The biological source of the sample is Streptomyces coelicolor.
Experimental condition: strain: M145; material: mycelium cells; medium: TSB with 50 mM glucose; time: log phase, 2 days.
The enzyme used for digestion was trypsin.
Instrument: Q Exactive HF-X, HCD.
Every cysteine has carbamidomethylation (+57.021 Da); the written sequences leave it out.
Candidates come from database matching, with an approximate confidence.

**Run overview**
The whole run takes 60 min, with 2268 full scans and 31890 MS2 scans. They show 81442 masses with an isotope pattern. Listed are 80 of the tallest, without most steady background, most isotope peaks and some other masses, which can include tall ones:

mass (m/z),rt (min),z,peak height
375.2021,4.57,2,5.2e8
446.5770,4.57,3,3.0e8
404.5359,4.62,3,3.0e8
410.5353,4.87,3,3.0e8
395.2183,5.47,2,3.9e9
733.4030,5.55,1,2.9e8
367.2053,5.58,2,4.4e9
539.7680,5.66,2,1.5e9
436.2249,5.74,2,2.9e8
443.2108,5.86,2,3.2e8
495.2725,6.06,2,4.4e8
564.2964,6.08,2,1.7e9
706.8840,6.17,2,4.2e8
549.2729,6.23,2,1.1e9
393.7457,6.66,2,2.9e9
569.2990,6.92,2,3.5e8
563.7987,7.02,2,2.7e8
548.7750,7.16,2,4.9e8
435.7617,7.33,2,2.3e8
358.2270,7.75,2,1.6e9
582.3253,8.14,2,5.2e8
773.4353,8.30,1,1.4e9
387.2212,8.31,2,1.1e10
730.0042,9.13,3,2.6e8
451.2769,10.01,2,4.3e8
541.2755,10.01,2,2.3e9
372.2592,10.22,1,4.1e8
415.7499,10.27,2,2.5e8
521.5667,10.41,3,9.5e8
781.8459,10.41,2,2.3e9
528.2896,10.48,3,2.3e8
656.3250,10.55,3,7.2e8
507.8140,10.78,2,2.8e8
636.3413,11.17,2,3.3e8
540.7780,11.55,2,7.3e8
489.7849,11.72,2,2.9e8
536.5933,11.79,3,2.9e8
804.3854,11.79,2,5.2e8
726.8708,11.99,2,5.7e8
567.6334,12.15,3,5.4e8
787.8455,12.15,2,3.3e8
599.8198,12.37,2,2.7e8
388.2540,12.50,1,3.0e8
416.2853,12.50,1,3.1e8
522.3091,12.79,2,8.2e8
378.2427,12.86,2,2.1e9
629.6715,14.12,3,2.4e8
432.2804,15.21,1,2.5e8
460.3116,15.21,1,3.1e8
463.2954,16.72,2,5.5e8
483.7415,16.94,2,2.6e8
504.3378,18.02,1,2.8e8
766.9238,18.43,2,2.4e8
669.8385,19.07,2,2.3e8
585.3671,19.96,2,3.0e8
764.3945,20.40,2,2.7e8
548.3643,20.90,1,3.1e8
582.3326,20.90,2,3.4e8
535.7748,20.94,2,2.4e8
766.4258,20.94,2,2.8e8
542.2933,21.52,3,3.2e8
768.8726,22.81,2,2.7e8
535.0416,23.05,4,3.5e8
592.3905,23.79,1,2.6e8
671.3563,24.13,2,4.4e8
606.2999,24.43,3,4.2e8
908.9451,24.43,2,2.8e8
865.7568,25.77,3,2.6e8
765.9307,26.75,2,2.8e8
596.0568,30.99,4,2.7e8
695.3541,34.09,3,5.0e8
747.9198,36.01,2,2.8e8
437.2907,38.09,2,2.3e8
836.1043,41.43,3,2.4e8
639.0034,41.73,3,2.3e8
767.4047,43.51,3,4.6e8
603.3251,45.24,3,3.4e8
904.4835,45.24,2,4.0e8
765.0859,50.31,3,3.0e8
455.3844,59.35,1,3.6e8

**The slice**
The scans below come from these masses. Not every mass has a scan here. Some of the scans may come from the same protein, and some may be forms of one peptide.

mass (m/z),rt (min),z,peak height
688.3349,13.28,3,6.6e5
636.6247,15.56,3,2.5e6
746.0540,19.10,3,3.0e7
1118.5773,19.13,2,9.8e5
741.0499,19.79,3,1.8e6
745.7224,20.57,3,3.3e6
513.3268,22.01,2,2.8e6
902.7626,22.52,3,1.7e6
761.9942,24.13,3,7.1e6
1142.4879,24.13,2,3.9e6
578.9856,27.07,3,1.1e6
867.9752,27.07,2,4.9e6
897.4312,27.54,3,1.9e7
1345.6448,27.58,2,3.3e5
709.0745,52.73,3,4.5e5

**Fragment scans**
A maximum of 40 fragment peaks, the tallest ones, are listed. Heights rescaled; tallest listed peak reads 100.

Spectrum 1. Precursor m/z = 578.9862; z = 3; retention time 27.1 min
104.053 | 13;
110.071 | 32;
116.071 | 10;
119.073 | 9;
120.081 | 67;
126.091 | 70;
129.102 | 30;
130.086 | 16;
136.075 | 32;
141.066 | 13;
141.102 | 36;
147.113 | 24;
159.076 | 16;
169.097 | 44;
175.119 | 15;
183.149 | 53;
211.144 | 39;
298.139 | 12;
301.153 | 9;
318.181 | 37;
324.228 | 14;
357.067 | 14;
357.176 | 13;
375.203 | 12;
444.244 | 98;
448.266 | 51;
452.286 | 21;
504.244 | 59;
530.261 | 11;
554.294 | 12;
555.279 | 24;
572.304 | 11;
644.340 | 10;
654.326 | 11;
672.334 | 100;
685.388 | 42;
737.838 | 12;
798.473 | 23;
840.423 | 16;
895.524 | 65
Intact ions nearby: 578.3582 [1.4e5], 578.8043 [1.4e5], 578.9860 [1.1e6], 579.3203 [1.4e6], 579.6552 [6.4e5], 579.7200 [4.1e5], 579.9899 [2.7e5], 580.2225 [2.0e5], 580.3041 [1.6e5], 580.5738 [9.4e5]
Shortlist:
1. FK[Acetyl]GEPAPAPLLQPAEK - 0.95
Fragment matches: 672.334 b(6); 444.244 y(4); 126.091 K(ac)-NH3 immonium; 120.081 F immonium; 895.524 y(8); 504.244 b(4); 183.149 int(PL-CO); 448.266 y(8)^2; 169.097 int(PA); 685.388 y(6); 211.144 int(PL); 318.181 b(2); 141.102 int(PA-CO); 129.102 y(1)-H2O; 555.279 y(5)-NH3; 147.113 y(1); 798.473 y(7); 452.286 int(PLLQ); 130.086 y(1)-NH3; 840.423 b(8); 324.228 int(PLL); 357.176 int(K[Acetyl]GE); 298.139 int(EPA); 375.203 b(3); 554.294 y(5)-H2O; 572.304 y(5); 654.326 b(6)-H2O; 644.340 a(6); 301.153 b(5)^2

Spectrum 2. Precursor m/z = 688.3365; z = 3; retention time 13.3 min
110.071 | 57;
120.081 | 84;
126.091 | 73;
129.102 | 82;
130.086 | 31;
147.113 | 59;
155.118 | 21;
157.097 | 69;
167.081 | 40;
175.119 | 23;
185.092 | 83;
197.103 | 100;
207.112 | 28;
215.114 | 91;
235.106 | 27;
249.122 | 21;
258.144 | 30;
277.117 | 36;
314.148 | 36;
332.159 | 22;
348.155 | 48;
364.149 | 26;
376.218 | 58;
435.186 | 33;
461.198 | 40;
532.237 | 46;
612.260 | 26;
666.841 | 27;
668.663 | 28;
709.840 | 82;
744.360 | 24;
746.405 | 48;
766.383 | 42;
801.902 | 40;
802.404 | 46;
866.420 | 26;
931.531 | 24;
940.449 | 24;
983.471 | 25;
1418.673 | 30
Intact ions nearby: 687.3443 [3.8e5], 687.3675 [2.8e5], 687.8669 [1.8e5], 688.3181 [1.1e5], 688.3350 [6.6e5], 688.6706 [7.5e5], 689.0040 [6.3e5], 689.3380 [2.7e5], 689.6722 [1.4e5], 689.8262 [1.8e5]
Shortlist:
1. PSFEAIGGEDEGKGEAITQK - 0.99
Fragment matches: 120.081 F immonium; 185.092 b(2); 709.840 y(14)^2; 129.102 y(1)-H2O; 157.097 a(2); 147.113 y(1); 376.218 y(3); 348.155 int(FEA); 746.405 y(7); 802.404 y(16)^2+i; 532.237 b(5); 766.383 y(15)^2; 461.198 b(4); 801.902 y(16)^2; 167.081 b(2)-H2O; 314.148 b(3)-H2O; 277.117 int(FE); 435.186 int(SFEA); 130.086 y(1)-NH3; 258.144 y(2)-NH3; 1418.673 y(14); 207.112 int(SF-CO); 235.106 int(SF); 364.149 int(SFE); 866.420 y(17)^2; 983.471 y(19)^2; 332.159 b(3); 249.122 int(FE-CO)

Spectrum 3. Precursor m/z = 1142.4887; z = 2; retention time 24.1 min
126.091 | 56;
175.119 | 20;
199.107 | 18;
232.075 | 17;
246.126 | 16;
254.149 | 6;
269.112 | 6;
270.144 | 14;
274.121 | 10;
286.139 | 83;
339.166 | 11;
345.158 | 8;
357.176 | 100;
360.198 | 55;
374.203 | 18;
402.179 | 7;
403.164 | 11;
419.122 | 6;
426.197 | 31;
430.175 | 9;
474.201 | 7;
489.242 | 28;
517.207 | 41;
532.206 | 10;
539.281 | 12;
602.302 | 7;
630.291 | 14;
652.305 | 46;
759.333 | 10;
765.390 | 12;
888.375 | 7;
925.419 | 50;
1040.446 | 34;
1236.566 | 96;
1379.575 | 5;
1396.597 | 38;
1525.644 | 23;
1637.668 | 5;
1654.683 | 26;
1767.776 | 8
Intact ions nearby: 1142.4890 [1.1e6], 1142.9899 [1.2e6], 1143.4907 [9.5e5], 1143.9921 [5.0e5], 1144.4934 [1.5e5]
Shortlist:
1. DK[Acetyl]ACIEECPVDCIYEGQR - 0.99
Fragment matches: 357.176 b(3); 1236.566 y(10); 286.139 b(2); 126.091 K(ac)-NH3 immonium; 360.198 y(3); 925.419 y(7); 652.305 y(5); 517.207 b(4); 1396.597 y(11); 1040.446 y(8); 489.242 y(4); 1654.683 y(13); 1525.644 y(12); 175.119 y(1); 232.075 int(AC); 246.126 int(CI-CO); 630.291 b(5); 765.390 y(6); 403.164 int(CIE); 339.166 b(3)-H2O; 274.121 int(CI); 532.206 int(CIEE); 759.333 b(6); 345.158 int(ACI); 1767.776 y(14); 888.375 b(7); 402.179 int(K[Acetyl]AC); 474.201 int(ACIE); 419.122 int(EEC); 269.112 b(2)-NH3; 1637.668 y(13)-NH3; 1379.575 y(11)-NH3

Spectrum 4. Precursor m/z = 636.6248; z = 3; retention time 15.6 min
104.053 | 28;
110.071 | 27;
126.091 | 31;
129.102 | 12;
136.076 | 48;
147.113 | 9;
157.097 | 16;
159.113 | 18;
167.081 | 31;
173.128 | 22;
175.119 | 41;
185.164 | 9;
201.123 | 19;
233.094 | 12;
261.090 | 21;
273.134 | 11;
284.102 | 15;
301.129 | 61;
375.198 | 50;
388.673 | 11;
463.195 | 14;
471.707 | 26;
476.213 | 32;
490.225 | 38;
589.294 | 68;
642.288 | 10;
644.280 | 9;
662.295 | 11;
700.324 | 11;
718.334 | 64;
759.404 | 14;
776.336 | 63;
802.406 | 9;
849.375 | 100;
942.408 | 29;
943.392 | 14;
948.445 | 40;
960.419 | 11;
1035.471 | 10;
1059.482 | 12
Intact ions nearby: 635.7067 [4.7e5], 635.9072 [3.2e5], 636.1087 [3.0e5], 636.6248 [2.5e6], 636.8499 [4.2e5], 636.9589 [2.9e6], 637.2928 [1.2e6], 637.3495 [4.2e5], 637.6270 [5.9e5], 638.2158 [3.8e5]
Shortlist:
1. YHPTYNPSVMEVDAER - 0.99
Fragment matches: 849.375 y(7); 589.294 y(5); 718.334 y(6); 776.336 b(6); 301.129 b(2); 375.198 y(3); 136.076 Y immonium; 175.119 y(1); 948.445 y(8); 490.225 y(4); 476.213 int(PTYN); 942.408 b(8)-H2O; 104.053 M immonium; 110.071 H immonium; 471.707 b(8)-H2O^2; 261.090 int(ME); 943.392 b(8)-NH3; 233.094 int(ME-CO); 1059.482 b(9); 273.134 a(2); 960.419 b(8); 388.673 b(6)^2; 700.324 y(6)-H2O; 662.295 b(5); 1035.471 y(9); 644.280 b(5)-H2O

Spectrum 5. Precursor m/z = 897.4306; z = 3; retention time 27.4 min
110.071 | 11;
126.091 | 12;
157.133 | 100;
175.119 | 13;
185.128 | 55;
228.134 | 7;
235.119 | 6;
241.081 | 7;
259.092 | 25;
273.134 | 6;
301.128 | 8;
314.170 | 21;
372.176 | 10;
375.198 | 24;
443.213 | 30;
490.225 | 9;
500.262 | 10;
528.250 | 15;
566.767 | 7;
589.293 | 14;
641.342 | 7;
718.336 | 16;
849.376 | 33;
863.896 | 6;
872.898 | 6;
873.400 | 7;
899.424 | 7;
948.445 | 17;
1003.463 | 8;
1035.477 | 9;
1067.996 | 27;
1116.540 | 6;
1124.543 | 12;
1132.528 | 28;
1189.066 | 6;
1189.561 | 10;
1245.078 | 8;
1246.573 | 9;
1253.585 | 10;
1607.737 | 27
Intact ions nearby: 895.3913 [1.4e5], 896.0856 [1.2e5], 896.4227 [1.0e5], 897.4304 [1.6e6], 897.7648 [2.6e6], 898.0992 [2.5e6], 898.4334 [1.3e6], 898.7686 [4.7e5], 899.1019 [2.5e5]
Compared with scan 4, the neutral mass is about 782.42 Da heavier. Shared peaks include that scan's y(1), y(3), y(4), y(5), y(6), y(7), y(8) and y(9).
Shortlist:
1. AIEEIGK[Acetyl]YHPTYNPSVMEVDAER - 0.99
Fragment matches: 157.133 a(2); 185.128 b(2); 849.376 y(7); 443.213 b(4); 1132.528 y(10); 1067.996 y(18)^2; 1607.737 y(14); 259.092 int(EE); 375.198 y(3); 314.170 b(3); 948.445 y(8); 718.336 y(6); 589.293 y(5); 175.119 y(1); 1124.543 y(19)^2; 126.091 K(ac)-NH3 immonium; 110.071 H immonium; 1189.561 y(20)^2+i; 1253.585 y(21)^2; 372.176 int(IEE); 1246.573 y(11); 1035.477 y(9); 490.225 y(4); 301.128 int(YH); 1245.078 y(21)-NH3^2; 228.134 int(GK[Acetyl]); 241.081 int(EE-H2O); 566.767 y(10)^2; 873.400 y(15)^2+i; 235.119 int(HP); 1189.066 y(20)^2; 273.134 int(YH-CO); 863.896 y(15)-H2O^2; 872.898 y(15)^2

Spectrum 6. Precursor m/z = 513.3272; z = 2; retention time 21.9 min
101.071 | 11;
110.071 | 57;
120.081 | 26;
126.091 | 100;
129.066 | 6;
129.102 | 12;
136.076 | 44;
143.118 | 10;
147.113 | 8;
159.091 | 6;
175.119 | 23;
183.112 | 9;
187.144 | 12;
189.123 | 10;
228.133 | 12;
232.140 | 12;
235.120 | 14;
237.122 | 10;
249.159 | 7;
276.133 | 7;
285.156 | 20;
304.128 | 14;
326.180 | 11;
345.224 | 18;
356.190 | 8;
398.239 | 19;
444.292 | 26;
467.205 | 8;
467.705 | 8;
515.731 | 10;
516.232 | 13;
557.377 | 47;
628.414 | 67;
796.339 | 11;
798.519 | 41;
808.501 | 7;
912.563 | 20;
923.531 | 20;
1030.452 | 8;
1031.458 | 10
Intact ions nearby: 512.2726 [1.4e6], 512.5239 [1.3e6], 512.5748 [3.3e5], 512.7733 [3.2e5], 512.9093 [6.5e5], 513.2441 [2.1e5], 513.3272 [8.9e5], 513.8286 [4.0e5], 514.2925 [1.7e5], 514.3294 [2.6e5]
Shortlist:
1. INK[Acetyl]ALVLGR - 0.99
Fragment matches: 126.091 K(ac)-NH3 immonium; 628.414 y(6); 557.377 y(5); 798.519 y(7); 444.292 y(4); 175.119 y(1); 912.563 y(8); 398.239 b(3); 345.224 y(3); 232.140 y(2); 228.133 b(2); 143.118 K(ac) immonium; 356.190 int(NK[Acetyl]A)

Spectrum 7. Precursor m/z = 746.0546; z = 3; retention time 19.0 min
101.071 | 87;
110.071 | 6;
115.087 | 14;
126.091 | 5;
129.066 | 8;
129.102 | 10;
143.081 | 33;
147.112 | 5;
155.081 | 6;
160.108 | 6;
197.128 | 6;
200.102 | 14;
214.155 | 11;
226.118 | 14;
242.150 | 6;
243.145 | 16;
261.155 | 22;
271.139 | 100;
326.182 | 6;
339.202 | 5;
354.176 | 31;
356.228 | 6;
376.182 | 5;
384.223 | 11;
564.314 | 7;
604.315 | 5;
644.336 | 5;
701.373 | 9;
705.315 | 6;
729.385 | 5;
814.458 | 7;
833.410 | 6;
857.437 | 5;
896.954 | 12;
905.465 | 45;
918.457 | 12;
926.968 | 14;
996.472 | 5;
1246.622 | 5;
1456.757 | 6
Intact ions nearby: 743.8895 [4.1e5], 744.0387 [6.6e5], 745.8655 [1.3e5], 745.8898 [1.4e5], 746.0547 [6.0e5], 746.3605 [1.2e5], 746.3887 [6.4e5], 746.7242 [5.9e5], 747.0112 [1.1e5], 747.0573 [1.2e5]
Shortlist: unassigned

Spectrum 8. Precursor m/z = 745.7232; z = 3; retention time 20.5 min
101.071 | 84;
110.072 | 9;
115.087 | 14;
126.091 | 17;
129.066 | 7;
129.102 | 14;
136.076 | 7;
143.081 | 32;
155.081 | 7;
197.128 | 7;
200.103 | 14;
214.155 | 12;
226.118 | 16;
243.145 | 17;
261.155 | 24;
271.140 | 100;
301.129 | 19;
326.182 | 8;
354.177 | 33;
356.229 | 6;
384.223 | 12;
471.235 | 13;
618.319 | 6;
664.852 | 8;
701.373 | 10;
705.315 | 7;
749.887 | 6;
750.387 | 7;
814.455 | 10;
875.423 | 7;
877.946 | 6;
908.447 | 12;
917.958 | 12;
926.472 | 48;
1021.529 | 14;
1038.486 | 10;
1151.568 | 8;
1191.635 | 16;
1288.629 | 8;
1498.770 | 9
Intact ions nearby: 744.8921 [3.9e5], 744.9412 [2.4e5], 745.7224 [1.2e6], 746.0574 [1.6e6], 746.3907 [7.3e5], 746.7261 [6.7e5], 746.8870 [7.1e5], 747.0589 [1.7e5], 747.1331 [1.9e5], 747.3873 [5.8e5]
Shortlist:
1. AAQLPGAQPIHLYK[Acetyl]NNTDNK - 0.99
Fragment matches: 271.140 b(3); 101.071 Q immonium; 926.472 y(16)^2; 354.177 int(PGAQ); 143.081 b(2); 261.155 y(2); 126.091 K(ac)-NH3 immonium; 243.145 a(3); 226.118 int(QP); 129.102 y(1)-H2O; 115.087 a(2); 200.103 int(AQ); 384.223 b(4); 917.958 y(16)-NH3^2; 1038.486 y(8); 1498.770 y(12); 110.072 H immonium; 1288.629 y(10); 1151.568 y(9); 875.423 y(7); 136.076 Y immonium; 129.066 int(GA); 750.387 y(12)^2+i; 155.081 int(PG); 705.315 y(6); 877.946 y(15)^2; 749.887 y(12)^2; 356.229 a(4)

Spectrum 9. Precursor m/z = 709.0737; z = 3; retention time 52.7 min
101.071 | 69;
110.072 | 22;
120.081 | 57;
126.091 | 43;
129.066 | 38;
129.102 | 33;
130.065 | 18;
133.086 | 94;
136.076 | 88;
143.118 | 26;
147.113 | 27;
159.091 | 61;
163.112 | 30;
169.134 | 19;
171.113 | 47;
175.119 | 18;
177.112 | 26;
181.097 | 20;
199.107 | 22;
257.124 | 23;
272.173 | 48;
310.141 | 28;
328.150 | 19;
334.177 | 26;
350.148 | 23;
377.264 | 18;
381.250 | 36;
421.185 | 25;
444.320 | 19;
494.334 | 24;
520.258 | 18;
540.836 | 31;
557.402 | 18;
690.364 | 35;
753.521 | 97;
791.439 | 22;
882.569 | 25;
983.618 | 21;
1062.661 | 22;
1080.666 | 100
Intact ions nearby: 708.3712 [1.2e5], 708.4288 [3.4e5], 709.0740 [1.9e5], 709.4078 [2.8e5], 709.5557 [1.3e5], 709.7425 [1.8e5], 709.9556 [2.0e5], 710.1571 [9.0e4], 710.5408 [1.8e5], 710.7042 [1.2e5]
Shortlist:
1. VAYWLGVGAQPTEPVLAILK - 0.99
Fragment matches: 1080.666 y(10); 753.521 y(7); 136.076 Y immonium; 101.071 Q immonium; 159.091 W immonium; 171.113 b(2); 129.066 int(GA); 381.250 int(PVLA); 690.364 b(6); 129.102 y(1)-H2O; 540.836 y(10)^2; 310.141 int(PTE-H2O); 147.113 y(1); 143.118 a(2); 334.177 b(3); 882.569 y(8); 421.185 int(AYW); 494.334 int(PVLAI); 350.148 int(YW); 257.124 int(GAQ); 1062.661 y(10)-H2O; 199.107 int(PT); 983.618 y(9); 181.097 int(PT-H2O); 444.320 y(4); 328.150 int(PTE); 377.264 y(7)^2; 557.402 y(5); 520.258 b(4)

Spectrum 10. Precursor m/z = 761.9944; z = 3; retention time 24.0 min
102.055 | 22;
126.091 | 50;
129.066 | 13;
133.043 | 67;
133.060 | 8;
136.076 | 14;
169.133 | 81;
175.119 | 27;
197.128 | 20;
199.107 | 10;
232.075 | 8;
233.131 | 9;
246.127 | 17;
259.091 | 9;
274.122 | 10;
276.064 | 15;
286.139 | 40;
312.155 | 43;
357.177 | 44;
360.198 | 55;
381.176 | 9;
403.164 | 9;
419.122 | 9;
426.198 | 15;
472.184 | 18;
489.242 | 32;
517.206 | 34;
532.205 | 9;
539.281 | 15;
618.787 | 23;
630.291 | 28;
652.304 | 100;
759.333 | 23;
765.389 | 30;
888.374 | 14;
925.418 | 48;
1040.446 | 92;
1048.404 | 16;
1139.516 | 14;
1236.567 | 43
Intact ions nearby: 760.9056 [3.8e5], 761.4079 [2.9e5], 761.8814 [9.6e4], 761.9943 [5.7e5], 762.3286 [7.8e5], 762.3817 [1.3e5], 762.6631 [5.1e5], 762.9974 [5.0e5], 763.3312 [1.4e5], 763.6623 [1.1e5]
Same neutral mass as scan 3, in a different charge state and at about the same time. The peaks in common include scan 3's y(1), y(3), y(4), y(5), y(6), y(7), y(8) and y(10).
Shortlist:
1. DK[Acetyl]ACIEECPVDCIYEGQR - 0.99
Fragment matches: 652.304 y(5); 1040.446 y(8); 169.133 int(PV-CO); 133.043 C(cam) immonium; 360.198 y(3); 126.091 K(ac)-NH3 immonium; 925.418 y(7); 357.177 b(3); 1236.567 y(10); 312.155 int(PVD); 286.139 b(2); 517.206 b(4); 489.242 y(4); 765.389 y(6); 630.291 b(5); 175.119 y(1); 618.787 y(10)^2; 759.333 b(6); 102.055 E immonium; 197.128 int(PV); 472.184 int(CPVD); 246.127 int(CI-CO); 1048.404 b(8); 276.064 int(DC); 888.374 b(7); 1139.516 y(9); 136.076 Y immonium; 274.122 int(CI); 419.122 int(EEC); 532.205 int(CIEE); 403.164 int(CIE); 259.091 int(EE); 232.075 int(AC)

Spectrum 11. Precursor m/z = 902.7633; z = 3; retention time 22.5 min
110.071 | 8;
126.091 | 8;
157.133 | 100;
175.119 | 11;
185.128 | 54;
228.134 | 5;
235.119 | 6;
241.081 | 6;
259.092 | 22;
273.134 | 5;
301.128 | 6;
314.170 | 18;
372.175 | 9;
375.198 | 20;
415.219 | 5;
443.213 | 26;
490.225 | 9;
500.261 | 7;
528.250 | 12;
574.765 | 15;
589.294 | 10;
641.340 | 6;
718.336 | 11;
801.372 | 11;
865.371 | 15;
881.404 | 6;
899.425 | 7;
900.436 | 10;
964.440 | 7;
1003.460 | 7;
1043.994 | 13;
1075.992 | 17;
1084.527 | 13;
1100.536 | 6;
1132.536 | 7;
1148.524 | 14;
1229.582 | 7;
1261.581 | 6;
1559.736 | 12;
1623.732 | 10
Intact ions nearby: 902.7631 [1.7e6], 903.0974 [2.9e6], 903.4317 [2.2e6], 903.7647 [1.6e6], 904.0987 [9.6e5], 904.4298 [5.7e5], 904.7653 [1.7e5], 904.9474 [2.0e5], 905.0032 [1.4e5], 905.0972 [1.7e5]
Relative to scan 5, the neutral mass is about 16.00 Da heavier. The peaks in common include scan 5's b(2), b(3), b(4), y(1), y(3), y(4), y(5) and y(6). Shifted by that mass, divided by the ion's charge: scan 5's y(7) to 865.371, y(8) to 964.440, y(10) to 1148.524, y(10)^2 to 574.765, y(14) to 1623.732.
Shortlist:
1. AIEEIGK[Acetyl]YHPTYNPSVM[Oxidation]EVDAER - 0.99
Fragment matches: 157.133 a(2); 185.128 b(2); 443.213 b(4); 259.092 int(EE); 375.198 y(3); 314.170 b(3); 1075.992 y(18)^2; 574.765 y(10)^2; 865.371 y(7); 1148.524 y(10); 1043.994 y(18)-CH4SO^2; 1084.527 y(10)-CH4SO; 1559.736 y(14)-CH4SO; 801.372 y(7)-CH4SO; 718.336 y(6); 175.119 y(1); 1623.732 y(14); 900.436 y(8)-CH4SO; 589.294 y(5); 372.175 int(IEE); 490.225 y(4); 126.091 K(ac)-NH3 immonium; 110.071 H immonium; 1132.536 y(19)^2; 964.440 y(8); 1229.582 y(21)-CH4SO^2; 1261.581 y(21)^2; 301.128 int(YH); 241.081 int(EE-H2O); 1100.536 y(19)-CH4SO^2; 235.119 int(HP); 273.134 int(YH-CO); 415.219 a(4); 228.134 int(GK[Acetyl])

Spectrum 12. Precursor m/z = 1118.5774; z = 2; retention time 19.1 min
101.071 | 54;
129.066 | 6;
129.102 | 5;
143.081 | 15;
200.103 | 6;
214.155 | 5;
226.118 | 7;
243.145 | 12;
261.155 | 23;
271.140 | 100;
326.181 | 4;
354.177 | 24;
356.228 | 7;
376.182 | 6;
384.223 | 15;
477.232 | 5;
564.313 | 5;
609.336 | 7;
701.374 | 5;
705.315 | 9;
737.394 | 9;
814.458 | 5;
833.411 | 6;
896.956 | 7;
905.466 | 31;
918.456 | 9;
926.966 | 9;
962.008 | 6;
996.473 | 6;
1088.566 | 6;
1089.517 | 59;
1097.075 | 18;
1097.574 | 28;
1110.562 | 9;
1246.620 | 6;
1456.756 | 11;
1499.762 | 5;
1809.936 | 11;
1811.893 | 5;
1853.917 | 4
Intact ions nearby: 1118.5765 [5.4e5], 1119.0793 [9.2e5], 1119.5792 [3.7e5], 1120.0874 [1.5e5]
Shortlist: unassigned

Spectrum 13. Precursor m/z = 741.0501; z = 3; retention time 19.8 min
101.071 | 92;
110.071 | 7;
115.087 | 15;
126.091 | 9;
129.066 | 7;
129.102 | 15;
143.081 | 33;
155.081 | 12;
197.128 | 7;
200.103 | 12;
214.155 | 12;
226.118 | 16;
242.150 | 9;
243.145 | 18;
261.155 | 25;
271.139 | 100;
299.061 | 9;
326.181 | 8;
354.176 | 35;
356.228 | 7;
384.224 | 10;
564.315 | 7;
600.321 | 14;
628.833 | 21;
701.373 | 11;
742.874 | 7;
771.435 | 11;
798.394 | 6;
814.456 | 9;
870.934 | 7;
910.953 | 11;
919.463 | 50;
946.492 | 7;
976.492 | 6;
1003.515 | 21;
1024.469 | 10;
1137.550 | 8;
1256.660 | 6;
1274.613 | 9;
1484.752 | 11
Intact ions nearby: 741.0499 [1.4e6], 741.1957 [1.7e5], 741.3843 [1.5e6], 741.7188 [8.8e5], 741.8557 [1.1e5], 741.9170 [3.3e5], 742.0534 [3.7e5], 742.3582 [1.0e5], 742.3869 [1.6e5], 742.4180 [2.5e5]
Shortlist:
1. AAQLPGAQPIHLYK[Formyl]NNTDNK - 0.30
Fragment matches: 271.139 b(3); 101.071 Q immonium; 919.463 y(16)^2; 354.176 int(PGAQ); 143.081 b(2); 261.155 y(2); 243.145 a(3); 226.118 int(QP); 115.087 a(2); 129.102 y(1)-H2O; 155.081 int(PG); 214.155 int(QL-CO); 200.103 int(AQ); 910.953 y(16)-NH3^2; 1484.752 y(12); 384.224 b(4); 1024.469 y(8); 1274.613 y(10); 242.150 int(QL); 1137.550 y(9); 742.874 y(12)^2; 356.228 a(4); 110.071 H immonium; 129.066 int(GA); 564.315 int(PGAQPI); 870.934 y(15)^2; 798.394 y(13)-NH3^2

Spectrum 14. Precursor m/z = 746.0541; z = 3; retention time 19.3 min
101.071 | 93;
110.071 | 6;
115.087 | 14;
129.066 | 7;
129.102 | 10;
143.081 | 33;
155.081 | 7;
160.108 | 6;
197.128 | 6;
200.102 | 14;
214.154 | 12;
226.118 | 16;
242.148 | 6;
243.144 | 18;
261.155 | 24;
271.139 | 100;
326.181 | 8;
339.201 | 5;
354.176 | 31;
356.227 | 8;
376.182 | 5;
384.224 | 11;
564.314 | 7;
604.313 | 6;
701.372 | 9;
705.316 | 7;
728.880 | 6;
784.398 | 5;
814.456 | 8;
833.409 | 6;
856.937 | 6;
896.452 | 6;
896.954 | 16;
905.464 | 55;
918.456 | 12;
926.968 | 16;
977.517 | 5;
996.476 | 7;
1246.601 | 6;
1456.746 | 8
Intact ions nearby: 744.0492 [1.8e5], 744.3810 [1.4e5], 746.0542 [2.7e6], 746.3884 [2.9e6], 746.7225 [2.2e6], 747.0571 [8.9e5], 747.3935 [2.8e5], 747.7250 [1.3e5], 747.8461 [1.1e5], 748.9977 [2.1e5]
Shortlist: unidentified

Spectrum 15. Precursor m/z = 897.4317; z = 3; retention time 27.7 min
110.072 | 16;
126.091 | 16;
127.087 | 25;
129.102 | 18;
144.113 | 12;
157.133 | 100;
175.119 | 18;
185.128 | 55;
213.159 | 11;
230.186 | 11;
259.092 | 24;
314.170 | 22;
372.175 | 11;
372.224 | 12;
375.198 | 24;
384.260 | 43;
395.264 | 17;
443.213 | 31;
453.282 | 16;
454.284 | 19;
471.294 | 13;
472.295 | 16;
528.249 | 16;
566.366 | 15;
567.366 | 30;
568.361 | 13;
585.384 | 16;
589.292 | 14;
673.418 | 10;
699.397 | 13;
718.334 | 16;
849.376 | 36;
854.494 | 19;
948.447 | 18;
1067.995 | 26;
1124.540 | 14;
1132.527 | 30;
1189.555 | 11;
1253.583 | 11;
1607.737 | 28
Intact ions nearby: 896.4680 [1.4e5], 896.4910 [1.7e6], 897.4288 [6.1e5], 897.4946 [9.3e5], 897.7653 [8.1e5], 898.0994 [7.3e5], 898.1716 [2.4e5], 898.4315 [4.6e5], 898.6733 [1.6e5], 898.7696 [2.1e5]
The same precursor as scan 5 and at about the same time. Shared peaks include that scan's y(6), y(7), y(8), y(10), y(14), y(18)^2, y(19)^2 and y(21)^2.
Shortlist:
1. AIEEIGK[Acetyl]YHPTYNPSVMEVDAER - 0.99
Fragment matches: 157.133 a(2); 185.128 b(2); 849.376 y(7); 443.213 b(4); 1132.527 y(10); 1607.737 y(14); 1067.995 y(18)^2; 375.198 y(3); 259.092 int(EE); 314.170 b(3); 175.119 y(1); 948.447 y(8); 718.334 y(6); 110.072 H immonium; 126.091 K(ac)-NH3 immonium; 589.292 y(5); 1124.540 y(19)^2; 372.175 int(IEE); 1253.583 y(21)^2

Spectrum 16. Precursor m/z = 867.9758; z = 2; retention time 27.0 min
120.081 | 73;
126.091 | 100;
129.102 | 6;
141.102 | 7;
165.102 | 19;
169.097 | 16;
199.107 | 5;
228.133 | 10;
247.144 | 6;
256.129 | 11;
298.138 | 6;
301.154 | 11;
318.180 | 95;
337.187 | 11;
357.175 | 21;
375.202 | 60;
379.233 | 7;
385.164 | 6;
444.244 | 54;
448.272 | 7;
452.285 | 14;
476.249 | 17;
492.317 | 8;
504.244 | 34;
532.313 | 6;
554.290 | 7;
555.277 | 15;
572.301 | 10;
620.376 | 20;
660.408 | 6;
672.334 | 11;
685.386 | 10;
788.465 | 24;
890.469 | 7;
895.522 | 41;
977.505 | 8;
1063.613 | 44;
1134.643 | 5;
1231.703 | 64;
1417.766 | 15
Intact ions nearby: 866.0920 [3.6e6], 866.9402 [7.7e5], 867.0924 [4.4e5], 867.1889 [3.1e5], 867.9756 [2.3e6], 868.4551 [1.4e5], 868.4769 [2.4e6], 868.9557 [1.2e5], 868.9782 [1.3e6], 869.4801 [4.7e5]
Same neutral mass as scan 1, in a different charge state and at about the same time. Shared peaks include that scan's b(2), b(3), b(4), b(6), y(4), y(5), y(6) and y(8).
Shortlist:
1. FK[Acetyl]GEPAPAPLLQPAEK - 0.99
Fragment matches: 126.091 K(ac)-NH3 immonium; 318.180 b(2); 120.081 F immonium; 1231.703 y(12); 375.202 b(3); 444.244 y(4); 1063.613 y(10); 895.522 y(8); 504.244 b(4); 357.175 int(K[Acetyl]GE); 620.376 int(PAPLLQ); 476.249 a(4); 169.097 int(PA); 1417.766 y(14); 555.277 y(5)-NH3; 452.285 int(PLLQ); 672.334 b(6); 301.154 b(2)-NH3; 337.187 int(PAPA); 572.301 y(5); 228.133 int(K[Acetyl]G); 685.386 y(6); 492.317 int(PAPLL); 141.102 int(PA-CO); 554.290 y(5)-H2O; 379.233 int(PAPL); 298.138 int(EPA); 129.102 y(1)-H2O; 532.313 y(10)^2; 1134.643 y(11)

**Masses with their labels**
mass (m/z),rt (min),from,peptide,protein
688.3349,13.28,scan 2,PSFEAIGGEDEGKGEAITQK,rpsP
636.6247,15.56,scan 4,YHPTYNPSVMEVDAER,rpsP
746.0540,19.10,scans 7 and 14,unlabelled,-
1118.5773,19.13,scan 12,unlabelled,-
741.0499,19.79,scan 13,AAQLPGAQPIHLYK[Formyl]NNTDNK (only a guess),"Proteasome accessory factor PafA2 (O87595), if the peptide is right"
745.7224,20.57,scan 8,AAQLPGAQPIHLYK[Acetyl]NNTDNK,Proteasome accessory factor PafA2 (O87595)
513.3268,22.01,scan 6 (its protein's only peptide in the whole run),INK[Acetyl]ALVLGR,Glucose-6-phosphate dehydrogenase assembly protein OpcA (Q9XAB8) (rests on one peptide)
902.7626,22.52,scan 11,AIEEIGK[Acetyl]YHPTYNPSVM[Oxidation]EVDAER,rpsP
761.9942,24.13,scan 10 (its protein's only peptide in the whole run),DK[Acetyl]ACIEECPVDCIYEGQR,fdxA1 (rests on one peptide)
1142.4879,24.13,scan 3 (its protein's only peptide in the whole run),DK[Acetyl]ACIEECPVDCIYEGQR,fdxA1 (rests on one peptide)
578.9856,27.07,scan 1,FK[Acetyl]GEPAPAPLLQPAEK,rpsP
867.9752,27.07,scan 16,FK[Acetyl]GEPAPAPLLQPAEK,rpsP
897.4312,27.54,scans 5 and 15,AIEEIGK[Acetyl]YHPTYNPSVMEVDAER,rpsP
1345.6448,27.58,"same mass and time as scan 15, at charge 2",AIEEIGK[Acetyl]YHPTYNPSVMEVDAER,rpsP
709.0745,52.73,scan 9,VAYWLGVGAQPTEPVLAILK,rpsP

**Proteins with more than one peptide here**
- Scans 1, 2, 4, 5, 9, 11, 15 and 16: 5 peptides of Small ribosomal subunit protein bS16 (rpsP, O69879). These scans cover residues 33-75, 83-98 and 102-121 of its 139 residues.